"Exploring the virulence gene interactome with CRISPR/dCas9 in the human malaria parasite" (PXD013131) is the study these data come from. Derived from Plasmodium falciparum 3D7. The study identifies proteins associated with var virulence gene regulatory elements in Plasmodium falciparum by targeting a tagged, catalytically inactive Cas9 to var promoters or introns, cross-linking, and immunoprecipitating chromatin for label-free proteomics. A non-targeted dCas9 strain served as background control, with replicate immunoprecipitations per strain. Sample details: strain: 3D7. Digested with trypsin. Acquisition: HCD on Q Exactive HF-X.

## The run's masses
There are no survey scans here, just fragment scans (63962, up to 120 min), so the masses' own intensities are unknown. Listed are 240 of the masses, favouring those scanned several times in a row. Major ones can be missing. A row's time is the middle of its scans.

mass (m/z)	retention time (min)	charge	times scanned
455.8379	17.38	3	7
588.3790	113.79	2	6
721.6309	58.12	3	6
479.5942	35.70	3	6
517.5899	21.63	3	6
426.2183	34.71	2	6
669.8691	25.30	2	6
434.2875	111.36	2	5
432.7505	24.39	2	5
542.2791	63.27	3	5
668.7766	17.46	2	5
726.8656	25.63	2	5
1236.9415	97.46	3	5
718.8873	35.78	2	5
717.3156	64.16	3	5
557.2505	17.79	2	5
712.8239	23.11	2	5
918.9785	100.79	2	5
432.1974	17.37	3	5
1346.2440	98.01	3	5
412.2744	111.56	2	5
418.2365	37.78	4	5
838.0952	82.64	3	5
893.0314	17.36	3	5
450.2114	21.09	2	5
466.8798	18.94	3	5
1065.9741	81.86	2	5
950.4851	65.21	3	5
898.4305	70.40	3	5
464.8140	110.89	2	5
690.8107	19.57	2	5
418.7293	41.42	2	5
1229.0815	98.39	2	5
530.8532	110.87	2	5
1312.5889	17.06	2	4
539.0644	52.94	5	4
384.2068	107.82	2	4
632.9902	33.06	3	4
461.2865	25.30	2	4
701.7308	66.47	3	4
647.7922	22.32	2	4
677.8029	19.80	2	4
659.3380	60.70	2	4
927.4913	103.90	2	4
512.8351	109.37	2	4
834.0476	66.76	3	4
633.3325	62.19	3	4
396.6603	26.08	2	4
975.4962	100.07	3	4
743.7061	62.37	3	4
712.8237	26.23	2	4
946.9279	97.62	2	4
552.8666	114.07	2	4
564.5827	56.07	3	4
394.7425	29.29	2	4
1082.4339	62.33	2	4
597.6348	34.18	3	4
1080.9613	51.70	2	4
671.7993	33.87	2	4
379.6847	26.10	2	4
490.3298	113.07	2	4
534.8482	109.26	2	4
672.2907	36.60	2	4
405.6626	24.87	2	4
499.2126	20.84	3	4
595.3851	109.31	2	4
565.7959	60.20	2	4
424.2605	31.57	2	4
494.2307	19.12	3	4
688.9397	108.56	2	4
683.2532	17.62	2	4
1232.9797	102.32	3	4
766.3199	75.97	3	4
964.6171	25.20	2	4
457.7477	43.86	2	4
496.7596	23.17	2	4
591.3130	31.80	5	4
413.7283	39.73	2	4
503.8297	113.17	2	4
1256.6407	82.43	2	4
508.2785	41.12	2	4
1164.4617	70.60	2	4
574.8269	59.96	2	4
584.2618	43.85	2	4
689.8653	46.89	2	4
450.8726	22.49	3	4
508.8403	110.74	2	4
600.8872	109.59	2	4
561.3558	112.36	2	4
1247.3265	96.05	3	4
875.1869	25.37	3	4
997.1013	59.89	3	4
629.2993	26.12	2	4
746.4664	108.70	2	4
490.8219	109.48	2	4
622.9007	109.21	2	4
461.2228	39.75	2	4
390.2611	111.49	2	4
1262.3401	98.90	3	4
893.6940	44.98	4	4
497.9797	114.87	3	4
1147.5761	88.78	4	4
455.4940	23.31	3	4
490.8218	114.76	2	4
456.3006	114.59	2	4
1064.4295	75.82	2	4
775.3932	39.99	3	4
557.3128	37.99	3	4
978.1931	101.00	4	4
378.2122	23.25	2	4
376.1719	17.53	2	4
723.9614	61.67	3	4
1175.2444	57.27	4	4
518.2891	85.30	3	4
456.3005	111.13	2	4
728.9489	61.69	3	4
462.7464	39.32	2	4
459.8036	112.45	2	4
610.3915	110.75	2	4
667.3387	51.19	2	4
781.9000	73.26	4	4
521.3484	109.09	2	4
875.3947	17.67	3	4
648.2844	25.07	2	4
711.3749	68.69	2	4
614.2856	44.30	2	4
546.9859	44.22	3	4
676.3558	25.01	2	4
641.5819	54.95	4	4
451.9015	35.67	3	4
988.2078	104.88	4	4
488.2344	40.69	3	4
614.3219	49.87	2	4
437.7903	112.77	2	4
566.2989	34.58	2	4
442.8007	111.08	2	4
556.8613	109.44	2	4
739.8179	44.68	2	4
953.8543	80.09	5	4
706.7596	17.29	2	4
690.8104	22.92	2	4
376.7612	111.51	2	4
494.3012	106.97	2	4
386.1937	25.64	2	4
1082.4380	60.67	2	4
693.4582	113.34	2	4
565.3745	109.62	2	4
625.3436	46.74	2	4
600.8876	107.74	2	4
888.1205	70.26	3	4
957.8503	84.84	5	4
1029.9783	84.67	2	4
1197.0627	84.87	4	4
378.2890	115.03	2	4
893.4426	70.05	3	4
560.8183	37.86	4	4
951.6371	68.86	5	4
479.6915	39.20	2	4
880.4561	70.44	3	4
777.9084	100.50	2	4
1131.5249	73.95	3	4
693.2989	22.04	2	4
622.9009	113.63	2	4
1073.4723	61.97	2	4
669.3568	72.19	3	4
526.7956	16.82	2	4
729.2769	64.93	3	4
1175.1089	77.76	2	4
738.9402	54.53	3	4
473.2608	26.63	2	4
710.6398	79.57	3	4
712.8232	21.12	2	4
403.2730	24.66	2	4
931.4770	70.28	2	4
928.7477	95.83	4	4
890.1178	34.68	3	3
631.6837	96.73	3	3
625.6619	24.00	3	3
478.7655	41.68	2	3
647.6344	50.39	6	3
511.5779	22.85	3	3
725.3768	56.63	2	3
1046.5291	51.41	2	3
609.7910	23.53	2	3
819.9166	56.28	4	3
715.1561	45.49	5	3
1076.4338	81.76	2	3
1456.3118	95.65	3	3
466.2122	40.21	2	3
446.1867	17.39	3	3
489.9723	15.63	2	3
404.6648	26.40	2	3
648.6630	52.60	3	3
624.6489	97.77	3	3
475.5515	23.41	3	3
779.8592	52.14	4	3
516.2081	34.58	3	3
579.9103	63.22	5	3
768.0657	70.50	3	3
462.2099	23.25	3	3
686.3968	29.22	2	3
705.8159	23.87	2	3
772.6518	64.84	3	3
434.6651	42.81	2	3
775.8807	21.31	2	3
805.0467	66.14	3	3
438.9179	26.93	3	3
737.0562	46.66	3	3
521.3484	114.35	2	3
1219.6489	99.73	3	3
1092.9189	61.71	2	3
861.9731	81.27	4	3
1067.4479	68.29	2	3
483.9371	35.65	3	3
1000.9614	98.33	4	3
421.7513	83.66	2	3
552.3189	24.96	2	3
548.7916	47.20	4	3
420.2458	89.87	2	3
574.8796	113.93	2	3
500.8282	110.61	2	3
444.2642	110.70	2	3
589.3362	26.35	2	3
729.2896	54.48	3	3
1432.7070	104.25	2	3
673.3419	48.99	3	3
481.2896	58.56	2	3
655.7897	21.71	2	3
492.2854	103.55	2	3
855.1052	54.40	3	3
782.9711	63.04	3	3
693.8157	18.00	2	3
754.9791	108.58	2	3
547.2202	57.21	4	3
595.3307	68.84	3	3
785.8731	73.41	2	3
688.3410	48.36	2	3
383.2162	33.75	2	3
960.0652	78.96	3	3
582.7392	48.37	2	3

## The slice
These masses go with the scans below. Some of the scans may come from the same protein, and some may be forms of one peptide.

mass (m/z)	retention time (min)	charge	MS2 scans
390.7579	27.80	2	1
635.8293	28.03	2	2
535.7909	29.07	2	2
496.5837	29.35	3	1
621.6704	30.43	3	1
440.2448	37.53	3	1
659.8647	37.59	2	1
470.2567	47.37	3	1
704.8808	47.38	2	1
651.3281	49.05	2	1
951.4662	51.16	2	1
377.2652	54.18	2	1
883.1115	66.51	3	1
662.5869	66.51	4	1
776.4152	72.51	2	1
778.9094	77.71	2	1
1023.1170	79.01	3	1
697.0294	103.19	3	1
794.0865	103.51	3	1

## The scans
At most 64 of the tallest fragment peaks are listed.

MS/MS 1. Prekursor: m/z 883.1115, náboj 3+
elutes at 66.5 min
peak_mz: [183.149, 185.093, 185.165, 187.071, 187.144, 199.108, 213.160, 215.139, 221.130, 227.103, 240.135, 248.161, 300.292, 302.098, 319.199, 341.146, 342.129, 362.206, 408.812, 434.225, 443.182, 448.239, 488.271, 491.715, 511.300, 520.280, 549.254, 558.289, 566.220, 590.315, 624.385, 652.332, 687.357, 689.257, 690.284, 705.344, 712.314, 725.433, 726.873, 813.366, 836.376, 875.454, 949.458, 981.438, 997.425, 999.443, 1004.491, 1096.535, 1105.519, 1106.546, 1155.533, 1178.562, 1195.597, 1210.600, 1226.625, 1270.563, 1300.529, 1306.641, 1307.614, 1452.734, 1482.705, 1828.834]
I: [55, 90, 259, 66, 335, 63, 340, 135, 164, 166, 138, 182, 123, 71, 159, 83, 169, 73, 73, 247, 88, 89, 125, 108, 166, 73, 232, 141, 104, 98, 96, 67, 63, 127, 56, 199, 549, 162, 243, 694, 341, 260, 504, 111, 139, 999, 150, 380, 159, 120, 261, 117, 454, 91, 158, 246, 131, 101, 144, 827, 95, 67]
Labelled peaks:
b2-NH3+	240.135
PED internal	342.129
y4+	511.300
b5+	558.289
y5+	624.385
y6+	725.433
y13++	726.873
b7+	836.376
b8+	949.458
b9+	1096.535
b10-NH3+	1178.562
b10+	1195.597
y11+	1226.625
y13+	1452.734
Assignment: KQSDVYDIFVPEDTEGVTLHVQK
Probability: 90%
Other contenders: none
From: Kelch domain-containing protein, putative (PF3D7_1468100, Q8IKF6)

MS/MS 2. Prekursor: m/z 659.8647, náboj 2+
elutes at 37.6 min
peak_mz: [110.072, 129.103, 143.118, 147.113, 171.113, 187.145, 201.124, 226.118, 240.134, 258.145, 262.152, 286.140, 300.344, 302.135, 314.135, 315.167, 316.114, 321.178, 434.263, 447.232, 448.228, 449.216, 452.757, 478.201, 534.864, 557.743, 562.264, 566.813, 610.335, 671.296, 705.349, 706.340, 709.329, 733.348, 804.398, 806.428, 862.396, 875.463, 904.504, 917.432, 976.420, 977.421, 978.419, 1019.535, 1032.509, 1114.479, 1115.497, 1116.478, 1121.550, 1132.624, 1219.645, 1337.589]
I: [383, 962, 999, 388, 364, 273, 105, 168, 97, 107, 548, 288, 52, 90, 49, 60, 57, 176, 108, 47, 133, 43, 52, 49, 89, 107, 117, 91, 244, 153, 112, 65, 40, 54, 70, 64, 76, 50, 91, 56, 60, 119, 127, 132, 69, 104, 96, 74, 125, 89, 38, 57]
Labelled peaks:
y1-H2O+	129.103
y1+	147.113
y3+	321.178
y4+	434.263
y8++	452.757
y10++	566.813
y11++	610.335
y8+	904.504
y9+	1019.535
y10+	1132.624
y11+	1219.645
Assignment: VSLDNDKILSSK
Probability: 99%
Other contenders: none
From: Kelch domain-containing protein, putative (PF3D7_1468100, Q8IKF6)

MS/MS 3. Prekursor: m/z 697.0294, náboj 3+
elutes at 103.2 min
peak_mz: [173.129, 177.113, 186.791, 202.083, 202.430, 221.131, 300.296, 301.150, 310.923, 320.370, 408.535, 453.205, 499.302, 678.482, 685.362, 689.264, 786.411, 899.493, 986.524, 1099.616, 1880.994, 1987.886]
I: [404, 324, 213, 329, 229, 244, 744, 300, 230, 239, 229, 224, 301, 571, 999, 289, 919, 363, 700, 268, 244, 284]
Labelled peaks:
b2+	202.083
b3+	301.150
y4+	499.302
y6+	685.362
y7+	786.411
y8+	899.493
y9+	986.524
y10+	1099.616
Assignment: NSVFGDAWLLSLTGENPLR
Probability: 90%
Other contenders: none
From: Kelch domain-containing protein, putative (PF3D7_1468100, Q8IKF6)

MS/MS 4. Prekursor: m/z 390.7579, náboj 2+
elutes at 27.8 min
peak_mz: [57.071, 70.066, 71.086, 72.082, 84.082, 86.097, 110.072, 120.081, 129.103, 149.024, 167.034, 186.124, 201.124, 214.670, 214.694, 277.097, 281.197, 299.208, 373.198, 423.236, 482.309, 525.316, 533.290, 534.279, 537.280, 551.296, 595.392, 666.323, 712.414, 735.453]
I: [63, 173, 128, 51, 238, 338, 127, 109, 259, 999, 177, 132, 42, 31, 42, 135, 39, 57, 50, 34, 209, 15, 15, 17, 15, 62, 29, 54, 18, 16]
Labelled peaks: no assignments
Assignment: not identified

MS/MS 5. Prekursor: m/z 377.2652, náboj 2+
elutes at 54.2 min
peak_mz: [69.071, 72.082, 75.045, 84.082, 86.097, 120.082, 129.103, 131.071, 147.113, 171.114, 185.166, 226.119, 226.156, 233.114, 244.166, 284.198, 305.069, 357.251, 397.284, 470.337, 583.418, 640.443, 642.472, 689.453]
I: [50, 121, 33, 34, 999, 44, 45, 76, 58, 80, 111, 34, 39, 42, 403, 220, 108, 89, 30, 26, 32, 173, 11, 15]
Labelled peaks:
Imm-K-NH3	84.082
Imm-L/I	86.097
y1-H2O+	129.103
y1+	147.113
b2+	171.114
y2-H2O+	226.156
y2+	244.166
b3+	284.198
y3+	357.251
b4+	397.284
y4+	470.337
y5+	583.418
y6+	640.443
Assignment: IGLILPK
Probability: 99%
Other contenders: none
From: Diacylglycerol kinase (PF3D7_1471400, Q8IKC5)

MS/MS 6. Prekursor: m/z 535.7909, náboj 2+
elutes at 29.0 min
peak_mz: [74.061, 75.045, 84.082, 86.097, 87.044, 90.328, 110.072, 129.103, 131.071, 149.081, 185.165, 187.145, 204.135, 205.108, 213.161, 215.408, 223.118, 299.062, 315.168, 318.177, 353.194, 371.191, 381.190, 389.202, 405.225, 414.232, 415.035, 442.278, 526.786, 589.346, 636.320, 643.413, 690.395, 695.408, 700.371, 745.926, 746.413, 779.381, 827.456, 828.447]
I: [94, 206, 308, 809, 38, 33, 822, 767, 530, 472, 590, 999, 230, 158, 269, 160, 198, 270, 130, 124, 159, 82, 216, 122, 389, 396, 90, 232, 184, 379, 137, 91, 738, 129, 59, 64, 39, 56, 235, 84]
Labelled peaks: no assignments
Assignment: unknown

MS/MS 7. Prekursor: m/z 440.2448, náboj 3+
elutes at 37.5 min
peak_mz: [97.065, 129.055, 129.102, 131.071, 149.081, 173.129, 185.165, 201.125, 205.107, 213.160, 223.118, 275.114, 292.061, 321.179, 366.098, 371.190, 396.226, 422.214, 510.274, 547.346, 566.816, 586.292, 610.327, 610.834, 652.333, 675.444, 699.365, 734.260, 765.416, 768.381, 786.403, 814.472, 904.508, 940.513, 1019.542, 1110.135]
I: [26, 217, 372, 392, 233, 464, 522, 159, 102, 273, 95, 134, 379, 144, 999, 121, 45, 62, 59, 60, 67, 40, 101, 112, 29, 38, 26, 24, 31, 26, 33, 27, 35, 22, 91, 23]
Same neutral mass as scan 2, in a different charge state and at about the same time. The peaks in common include that scan's y3+, y8+, y9+, y10++ and y11++.
Labelled peaks:
y1-H2O+	129.102
y3+	321.179
y9++	510.274
y5+	547.346
y10++	566.816
y11++	610.327
y11++ 13C	610.834
y6+	675.444
y8+	904.508
y9+	1019.542
Assignment: VSLDNDKILSSK
Probability: 90%
Other contenders: none
From: Kelch domain-containing protein, putative (PF3D7_1468100, Q8IKF6)

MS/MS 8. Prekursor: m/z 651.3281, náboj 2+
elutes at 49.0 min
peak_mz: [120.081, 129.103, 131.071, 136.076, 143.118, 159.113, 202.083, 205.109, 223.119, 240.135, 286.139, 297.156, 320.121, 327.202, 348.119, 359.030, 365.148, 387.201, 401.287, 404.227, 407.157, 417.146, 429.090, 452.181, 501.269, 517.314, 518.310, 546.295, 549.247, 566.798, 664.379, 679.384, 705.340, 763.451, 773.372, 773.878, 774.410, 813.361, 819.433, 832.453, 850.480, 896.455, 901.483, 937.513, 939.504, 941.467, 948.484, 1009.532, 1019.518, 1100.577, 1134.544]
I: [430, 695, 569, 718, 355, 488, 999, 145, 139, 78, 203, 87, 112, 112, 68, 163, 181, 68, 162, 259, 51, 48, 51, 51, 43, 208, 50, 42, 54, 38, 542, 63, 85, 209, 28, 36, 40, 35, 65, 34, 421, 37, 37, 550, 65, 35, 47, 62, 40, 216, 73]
Labelled peaks:
Imm-F	120.081
Imm-Y	136.076
b2+	202.083
b3-NH3+	348.119
b3+	365.148
y3-NH3+	387.201
y3+	404.227
b4+	452.181
y4+	517.314
y5+	664.379
y6+	763.451
y7+	850.480
y8+	937.513
y9+	1100.577
Assignment: SNYSSVFITQR
Probability: 99%
Other contenders: none
From: Kelch domain-containing protein, putative (PF3D7_1468100, Q8IKF6)

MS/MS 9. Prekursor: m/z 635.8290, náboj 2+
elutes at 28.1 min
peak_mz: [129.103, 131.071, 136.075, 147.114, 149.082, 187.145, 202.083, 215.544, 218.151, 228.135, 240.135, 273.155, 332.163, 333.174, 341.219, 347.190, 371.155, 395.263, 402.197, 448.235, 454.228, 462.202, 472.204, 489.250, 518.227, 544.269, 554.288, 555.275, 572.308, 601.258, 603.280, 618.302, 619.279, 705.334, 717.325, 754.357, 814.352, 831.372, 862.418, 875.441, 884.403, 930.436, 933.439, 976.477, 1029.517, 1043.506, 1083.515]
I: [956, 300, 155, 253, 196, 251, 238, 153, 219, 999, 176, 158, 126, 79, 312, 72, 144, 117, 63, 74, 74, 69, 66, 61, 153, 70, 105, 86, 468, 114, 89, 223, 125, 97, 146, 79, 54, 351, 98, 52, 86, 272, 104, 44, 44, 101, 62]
Labelled peaks:
y1-H2O+	129.103
y1+	147.114
b2+	228.135
b3+	341.219
y4+	489.250
y5+	603.280
y6+	717.325
y7-NH3+	814.352
y7+	831.372
y8+	930.436
y9+	1043.506
Assignment: LNLVNNNNNNK
Probability: 99%
Other contenders: none
From: Kelch domain-containing protein, putative (PF3D7_1468100, Q8IKF6)

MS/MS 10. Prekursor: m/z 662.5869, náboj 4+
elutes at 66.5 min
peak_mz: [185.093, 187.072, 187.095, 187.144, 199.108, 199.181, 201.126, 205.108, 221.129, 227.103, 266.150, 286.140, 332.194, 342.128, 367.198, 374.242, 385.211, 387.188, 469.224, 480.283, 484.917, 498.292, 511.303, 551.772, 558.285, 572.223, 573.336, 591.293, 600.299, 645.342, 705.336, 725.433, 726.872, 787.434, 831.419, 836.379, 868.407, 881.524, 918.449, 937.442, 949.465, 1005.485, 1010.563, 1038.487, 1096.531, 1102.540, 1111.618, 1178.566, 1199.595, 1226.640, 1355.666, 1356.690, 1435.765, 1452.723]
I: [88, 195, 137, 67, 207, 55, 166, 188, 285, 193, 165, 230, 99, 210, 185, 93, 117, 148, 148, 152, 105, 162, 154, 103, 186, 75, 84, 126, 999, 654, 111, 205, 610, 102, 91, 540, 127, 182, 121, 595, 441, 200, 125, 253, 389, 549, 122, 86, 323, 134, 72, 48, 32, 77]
The same neutral mass as scan 1, at another charge and at about the same time. Recurring here: that scan's b7+, b8+, b9+, y4+, y6+, y11+, y13+ and y13++.
Labelled peaks:
EGV internal	286.140
PED internal	342.128
y3+	374.242
TEGV internal	387.188
y13+++	484.917
y4+	511.303
b5+	558.285
PEDTE internal	572.223
y6+	725.433
y13++	726.872
b7+	836.379
y8+	881.524
b8+	949.465
y9+	1010.563
b9+	1096.531
y10+	1111.618
b10-NH3+	1178.566
y11+	1226.640
y12+	1355.666
y13+	1452.723
Assignment: KQSDVYDIFVPEDTEGVTLHVQK
Probability: 99%
Other contenders: none
From: Kelch domain-containing protein, putative (PF3D7_1468100, Q8IKF6)

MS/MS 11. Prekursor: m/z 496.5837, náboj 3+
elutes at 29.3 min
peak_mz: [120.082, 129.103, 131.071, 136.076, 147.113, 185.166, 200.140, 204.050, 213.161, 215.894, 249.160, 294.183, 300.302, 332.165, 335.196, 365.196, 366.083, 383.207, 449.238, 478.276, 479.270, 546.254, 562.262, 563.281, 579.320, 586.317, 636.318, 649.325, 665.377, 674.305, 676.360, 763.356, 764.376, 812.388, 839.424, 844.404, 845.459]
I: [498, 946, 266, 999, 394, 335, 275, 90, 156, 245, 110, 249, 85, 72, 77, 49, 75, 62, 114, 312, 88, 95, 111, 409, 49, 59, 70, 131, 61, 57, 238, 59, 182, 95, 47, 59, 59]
Labelled peaks:
y1-H2O+	129.103
Imm-Y	136.076
y1+	147.113
y3+	335.196
y4+	449.238
y5-NH3+	546.254
y5+	563.281
b5+	649.325
y6+	676.360
b6+	812.388
y7+	839.424
Assignment: IKDEYYINNTSK
Probability: 99%
Other contenders: none
From: Kelch domain-containing protein, putative (PF3D7_1468100, Q8IKF6)

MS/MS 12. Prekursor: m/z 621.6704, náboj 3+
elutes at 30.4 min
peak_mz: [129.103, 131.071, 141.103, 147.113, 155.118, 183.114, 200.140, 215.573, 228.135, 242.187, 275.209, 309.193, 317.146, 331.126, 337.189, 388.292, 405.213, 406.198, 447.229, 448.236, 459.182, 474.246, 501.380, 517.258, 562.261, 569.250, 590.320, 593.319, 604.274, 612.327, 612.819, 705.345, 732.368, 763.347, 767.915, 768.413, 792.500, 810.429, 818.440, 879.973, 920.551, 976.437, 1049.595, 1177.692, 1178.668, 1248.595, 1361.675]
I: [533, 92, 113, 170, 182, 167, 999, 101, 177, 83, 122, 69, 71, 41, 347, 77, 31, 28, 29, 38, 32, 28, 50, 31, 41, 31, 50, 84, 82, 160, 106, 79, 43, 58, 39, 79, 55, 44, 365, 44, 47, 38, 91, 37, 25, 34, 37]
Labelled peaks:
y1-H2O+	129.103
y1+	147.113
a2+	200.140
b2+	228.135
LK internal	242.187
y2+	275.209
TND internal	331.126
y3+	388.292
YQI internal	405.213
TNDQ internal	459.182
y4+	501.380
y12++	767.915
y6+	792.500
y13++	818.440
y7+	920.551
y8+	1049.595
y9+	1177.692
Assignment: NITNDQKEQYQILKK
Probability: 99%
Other contenders: none
From: Diacylglycerol kinase (PF3D7_1471400, Q8IKC5)

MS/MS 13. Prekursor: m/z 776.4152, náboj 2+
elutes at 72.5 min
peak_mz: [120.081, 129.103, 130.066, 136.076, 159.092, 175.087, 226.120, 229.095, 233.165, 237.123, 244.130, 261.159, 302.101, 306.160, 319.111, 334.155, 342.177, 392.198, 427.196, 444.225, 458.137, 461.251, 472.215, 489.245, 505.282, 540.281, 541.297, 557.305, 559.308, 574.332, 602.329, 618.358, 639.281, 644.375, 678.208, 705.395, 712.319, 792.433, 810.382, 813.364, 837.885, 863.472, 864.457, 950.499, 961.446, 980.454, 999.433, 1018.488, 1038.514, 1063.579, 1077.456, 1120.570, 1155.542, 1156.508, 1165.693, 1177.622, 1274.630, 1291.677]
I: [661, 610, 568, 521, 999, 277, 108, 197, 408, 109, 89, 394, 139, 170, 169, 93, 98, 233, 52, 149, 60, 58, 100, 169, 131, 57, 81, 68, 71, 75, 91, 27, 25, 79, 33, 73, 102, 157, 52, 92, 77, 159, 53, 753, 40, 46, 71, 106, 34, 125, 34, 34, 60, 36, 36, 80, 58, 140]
Labelled peaks:
Imm-F	120.081
y1-H2O+	129.103
NN internal	229.095
a2+	233.165
y2-NH3+	244.130
b2+	261.159
NNI internal	342.177
y3+	392.198
a4+	461.251
b4-NH3+	472.215
b4+	489.245
y4+	505.282
a5+	574.332
b5+	602.329
y5+	618.358
y6+	705.395
y7+	792.433
y8+	863.472
y9+	950.499
y10+	1063.579
y11+	1177.622
b12-NH3+	1274.630
b12+	1291.677
Assignment: LFNNISASSLLMNK
Probability: 99%
Other contenders: none
From: Kelch domain-containing protein, putative (PF3D7_1468100, Q8IKF6)

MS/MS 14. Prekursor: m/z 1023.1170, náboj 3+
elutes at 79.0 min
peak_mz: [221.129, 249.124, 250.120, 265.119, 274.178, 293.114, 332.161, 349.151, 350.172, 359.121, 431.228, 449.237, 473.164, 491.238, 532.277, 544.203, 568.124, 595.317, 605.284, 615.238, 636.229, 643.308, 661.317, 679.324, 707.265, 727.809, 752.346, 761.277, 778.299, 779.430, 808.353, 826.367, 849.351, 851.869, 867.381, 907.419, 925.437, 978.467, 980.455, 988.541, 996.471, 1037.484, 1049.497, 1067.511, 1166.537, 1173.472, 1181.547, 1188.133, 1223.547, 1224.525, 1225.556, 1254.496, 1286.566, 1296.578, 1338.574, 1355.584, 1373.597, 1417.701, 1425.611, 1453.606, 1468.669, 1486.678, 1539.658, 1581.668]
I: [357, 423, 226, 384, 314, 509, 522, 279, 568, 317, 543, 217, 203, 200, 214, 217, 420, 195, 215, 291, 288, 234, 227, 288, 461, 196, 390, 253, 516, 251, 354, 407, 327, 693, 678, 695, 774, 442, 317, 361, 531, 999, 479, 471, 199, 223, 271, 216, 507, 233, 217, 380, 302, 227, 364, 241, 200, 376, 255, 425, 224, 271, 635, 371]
Labelled peaks:
a2+	265.119
b2+	293.114
MLS internal	332.161
QDD internal	359.121
y4+	491.238
y5+	605.284
y6+	752.346
y7-H2O+	849.351
y7+	867.381
y8+	980.455
y9+	1037.484
y10+	1166.537
b10+	1173.472
y11+	1223.547
b11+	1286.566
y12+	1338.574
b12-H2O+	1355.584
b12+	1373.597
y13+	1453.606
b13-H2O+	1468.669
b13+	1486.678
y14+	1581.668
Assignment: YELTPEHDGMLSIQDDGEGLDFNAMNR
Probability: 99%
Other contenders: none
From: Kelch domain-containing protein, putative (PF3D7_1468100, Q8IKF6)

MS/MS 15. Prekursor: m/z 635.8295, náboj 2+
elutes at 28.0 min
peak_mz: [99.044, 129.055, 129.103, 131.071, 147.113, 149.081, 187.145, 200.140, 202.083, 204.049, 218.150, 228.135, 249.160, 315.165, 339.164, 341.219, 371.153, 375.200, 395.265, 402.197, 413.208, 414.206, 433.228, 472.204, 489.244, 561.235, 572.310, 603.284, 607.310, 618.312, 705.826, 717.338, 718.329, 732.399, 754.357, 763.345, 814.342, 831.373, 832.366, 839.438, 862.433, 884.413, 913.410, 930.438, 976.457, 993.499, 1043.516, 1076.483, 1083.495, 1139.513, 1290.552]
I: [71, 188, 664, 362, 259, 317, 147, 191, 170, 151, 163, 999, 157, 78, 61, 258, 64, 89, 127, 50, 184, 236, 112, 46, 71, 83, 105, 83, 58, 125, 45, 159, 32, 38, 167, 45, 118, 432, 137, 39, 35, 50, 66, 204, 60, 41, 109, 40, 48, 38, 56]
The same precursor as scan 9 and at about the same time. Recurring here: that scan's b2+, b3+, y1+, y4+, y5+, y7+ and y8+.
Labelled peaks:
y1-H2O+	129.103
y1+	147.113
a2+	200.140
b2+	228.135
b3+	341.219
y3+	375.200
y4+	489.244
y5+	603.284
y7-NH3+	814.342
y7+	831.373
y8-NH3+	913.410
y8+	930.438
Assignment: LNLVNNNNNNK
Probability: 99%
Other contenders: none
From: Kelch domain-containing protein, putative (PF3D7_1468100, Q8IKF6)

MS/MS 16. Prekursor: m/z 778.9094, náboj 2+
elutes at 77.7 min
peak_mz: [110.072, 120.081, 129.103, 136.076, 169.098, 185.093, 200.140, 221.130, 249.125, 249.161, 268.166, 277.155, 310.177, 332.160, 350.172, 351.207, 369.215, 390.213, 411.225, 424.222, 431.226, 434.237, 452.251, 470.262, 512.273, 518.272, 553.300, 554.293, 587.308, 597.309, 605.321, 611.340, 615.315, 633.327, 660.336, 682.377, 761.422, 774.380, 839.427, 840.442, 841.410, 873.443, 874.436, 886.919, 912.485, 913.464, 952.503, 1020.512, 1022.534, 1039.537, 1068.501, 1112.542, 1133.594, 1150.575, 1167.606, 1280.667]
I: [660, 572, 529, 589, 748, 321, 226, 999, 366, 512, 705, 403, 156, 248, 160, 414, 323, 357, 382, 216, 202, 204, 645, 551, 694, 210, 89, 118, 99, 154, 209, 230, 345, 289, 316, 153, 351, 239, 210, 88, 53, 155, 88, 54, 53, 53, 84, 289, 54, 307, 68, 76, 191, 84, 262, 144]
Labelled peaks:
Imm-F	120.081
y1-H2O+	129.103
Imm-Y	136.076
a2+	249.161
b2+	277.155
b3+	424.222
y7+	660.336
y8+	774.380
y9+	873.443
y10+	1020.512
y11+	1133.594
y12+	1280.667
Assignment: YIFLFVNPTSGGNK
Probability: 90%
Other contenders: none
From: Diacylglycerol kinase (PF3D7_1471400, Q8IKC5)

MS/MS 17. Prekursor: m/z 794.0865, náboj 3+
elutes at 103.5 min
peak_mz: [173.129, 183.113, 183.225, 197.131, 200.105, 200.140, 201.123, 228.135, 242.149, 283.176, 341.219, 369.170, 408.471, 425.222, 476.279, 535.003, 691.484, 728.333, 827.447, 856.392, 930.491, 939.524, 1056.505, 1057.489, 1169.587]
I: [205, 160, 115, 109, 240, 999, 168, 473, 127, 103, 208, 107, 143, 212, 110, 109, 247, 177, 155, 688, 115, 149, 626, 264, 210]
Labelled peaks:
LS-CO internal	173.129
LS-H2O internal	183.113
AQ internal	200.105
a2+	200.140
LS internal	201.123
b2+	228.135
QI internal	242.149
b3+	341.219
y3+	425.222
y6+	728.333
y8+	856.392
b9+	939.524
y10+	1056.505
y11+	1169.587
Assignment: NILSNVNALAAQISLGASSEFMK isolated at M+2
Probability: 90%
Other contenders: none
From: Kelch domain-containing protein, putative (PF3D7_1468100, Q8IKF6)

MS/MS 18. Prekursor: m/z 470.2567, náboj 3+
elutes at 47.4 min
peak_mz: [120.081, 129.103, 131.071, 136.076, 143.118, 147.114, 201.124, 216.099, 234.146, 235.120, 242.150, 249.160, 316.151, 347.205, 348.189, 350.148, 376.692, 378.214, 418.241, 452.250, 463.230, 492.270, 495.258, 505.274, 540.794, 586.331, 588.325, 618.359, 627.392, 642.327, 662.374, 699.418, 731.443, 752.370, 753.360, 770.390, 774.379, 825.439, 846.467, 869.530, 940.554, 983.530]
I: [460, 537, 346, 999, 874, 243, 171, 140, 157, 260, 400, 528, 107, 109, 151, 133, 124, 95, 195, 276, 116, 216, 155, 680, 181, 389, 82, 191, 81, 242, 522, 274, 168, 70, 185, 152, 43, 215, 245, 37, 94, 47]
Labelled peaks:
b2+	216.099
y3+	347.205
PHD internal	350.148
y4+	418.241
IPHD internal	463.230
y9++	492.270
y5+	505.274
y10++	540.794
y6+	618.359
y7+	731.443
b7-NH3+	774.379
y8+	846.467
y9+	983.530
Assignment: NTIPHDLISAATR
Probability: 99%
Other contenders: none
From: Kelch domain-containing protein, putative (PF3D7_1468100, Q8IKF6)

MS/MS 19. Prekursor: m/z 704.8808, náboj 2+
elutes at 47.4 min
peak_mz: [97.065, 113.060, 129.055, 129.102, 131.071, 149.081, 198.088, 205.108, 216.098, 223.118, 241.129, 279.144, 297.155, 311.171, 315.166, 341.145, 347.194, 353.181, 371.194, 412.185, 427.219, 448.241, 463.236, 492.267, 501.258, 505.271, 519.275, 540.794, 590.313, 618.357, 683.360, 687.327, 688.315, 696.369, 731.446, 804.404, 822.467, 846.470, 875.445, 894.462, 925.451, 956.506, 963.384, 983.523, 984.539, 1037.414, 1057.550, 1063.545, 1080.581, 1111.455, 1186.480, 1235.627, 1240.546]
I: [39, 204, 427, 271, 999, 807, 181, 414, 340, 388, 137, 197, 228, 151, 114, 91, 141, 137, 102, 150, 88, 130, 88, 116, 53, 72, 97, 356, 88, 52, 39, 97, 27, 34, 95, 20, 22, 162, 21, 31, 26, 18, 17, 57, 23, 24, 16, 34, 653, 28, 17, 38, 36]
The same neutral mass as scan 18, in a different charge state and at about the same time. The peaks in common include that scan's b2+, y5+, y6+, y7+, y8+, y9+, y9++ and y10++.
Labelled peaks:
b2-H2O+	198.088
b2+	216.098
b3-H2O+	311.171
y9++	492.267
y5+	505.271
y10++	540.794
y6+	618.357
parent-NH3++	696.369
y7+	731.446
y8+	846.470
y9+	983.523
y10-NH3+	1063.545
y10+	1080.581
Assignment: NTIPHDLISAATR
Probability: 99%
Other contenders: none
From: Kelch domain-containing protein, putative (PF3D7_1468100, Q8IKF6)

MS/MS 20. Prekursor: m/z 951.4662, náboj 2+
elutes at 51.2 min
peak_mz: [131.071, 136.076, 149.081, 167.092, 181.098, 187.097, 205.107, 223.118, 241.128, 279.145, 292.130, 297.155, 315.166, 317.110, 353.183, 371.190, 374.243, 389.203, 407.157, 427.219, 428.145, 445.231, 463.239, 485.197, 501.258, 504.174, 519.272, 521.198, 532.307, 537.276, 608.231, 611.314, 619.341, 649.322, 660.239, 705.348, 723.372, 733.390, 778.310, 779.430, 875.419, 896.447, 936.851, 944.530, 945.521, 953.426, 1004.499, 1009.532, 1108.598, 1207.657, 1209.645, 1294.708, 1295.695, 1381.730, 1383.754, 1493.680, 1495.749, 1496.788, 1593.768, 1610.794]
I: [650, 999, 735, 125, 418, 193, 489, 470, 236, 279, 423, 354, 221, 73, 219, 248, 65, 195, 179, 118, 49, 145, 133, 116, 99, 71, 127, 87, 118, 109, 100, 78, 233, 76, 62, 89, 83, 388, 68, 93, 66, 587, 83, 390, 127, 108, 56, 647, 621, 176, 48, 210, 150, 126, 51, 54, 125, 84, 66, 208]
Labelled peaks:
Imm-Y	136.076
b2+	292.130
DNS internal	317.110
y3+	374.243
b3+	407.157
b4-NH3+	504.174
b4+	521.198
y5+	532.307
b5+	608.231
y6+	619.341
y7+	733.390
y8+	896.447
y9+	1009.532
y10+	1108.598
y11+	1207.657
y12+	1294.708
y13+	1381.730
y15-NH3+	1593.768
y15+	1610.794
Assignment: YQDNSSVVLYNSGTNIK
Probability: 99%
Other contenders: none
From: Kelch domain-containing protein, putative (PF3D7_1468100, Q8IKF6)

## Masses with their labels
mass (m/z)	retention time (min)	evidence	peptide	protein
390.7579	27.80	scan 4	no label	-
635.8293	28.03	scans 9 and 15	LNLVNNNNNNK	Kelch domain-containing protein, putative (Q8IKF6)
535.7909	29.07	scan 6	no label	-
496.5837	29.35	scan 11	IKDEYYINNTSK	Kelch domain-containing protein, putative (Q8IKF6)
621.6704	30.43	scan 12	NITNDQKEQYQILKK	Diacylglycerol kinase (Q8IKC5)
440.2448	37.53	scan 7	VSLDNDKILSSK	Kelch domain-containing protein, putative (Q8IKF6)
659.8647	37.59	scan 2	VSLDNDKILSSK	Kelch domain-containing protein, putative (Q8IKF6)
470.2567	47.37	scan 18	NTIPHDLISAATR	Kelch domain-containing protein, putative (Q8IKF6)
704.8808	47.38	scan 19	NTIPHDLISAATR	Kelch domain-containing protein, putative (Q8IKF6)
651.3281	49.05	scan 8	SNYSSVFITQR	Kelch domain-containing protein, putative (Q8IKF6)
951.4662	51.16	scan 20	YQDNSSVVLYNSGTNIK	Kelch domain-containing protein, putative (Q8IKF6)
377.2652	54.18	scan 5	IGLILPK	Diacylglycerol kinase (Q8IKC5)
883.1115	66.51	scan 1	KQSDVYDIFVPEDTEGVTLHVQK	Kelch domain-containing protein, putative (Q8IKF6)
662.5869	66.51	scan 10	KQSDVYDIFVPEDTEGVTLHVQK	Kelch domain-containing protein, putative (Q8IKF6)
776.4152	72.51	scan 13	LFNNISASSLLMNK	Kelch domain-containing protein, putative (Q8IKF6)
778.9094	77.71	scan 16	YIFLFVNPTSGGNK	Diacylglycerol kinase (Q8IKC5)
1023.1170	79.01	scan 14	YELTPEHDGMLSIQDDGEGLDFNAMNR	Kelch domain-containing protein, putative (Q8IKF6)
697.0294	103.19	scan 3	NSVFGDAWLLSLTGENPLR	Kelch domain-containing protein, putative (Q8IKF6)
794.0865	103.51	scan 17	NILSNVNALAAQISLGASSEFMK isolated at M+2	Kelch domain-containing protein, putative (Q8IKF6)

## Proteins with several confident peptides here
- Scans 1, 2, 3, 7, 8, 9, 10, 11, 13, 14, 15, 17, 18, 19 and 20: 11 peptides of Kelch domain-containing protein, putative (PF3D7_1468100, Q8IKF6). These scans cover residues 70-92, 326-336, 360-396, 633-644, 742-754, 1120-1130, 1230-1248, 1313-1339, 1349-1365 and 2211-2222 of its 2558 residues.
- Scans 5, 12 and 16: 3 peptides of Diacylglycerol kinase (PF3D7_1471400, Q8IKC5). These scans cover residues 3-16 and 394-415 of its 499 residues.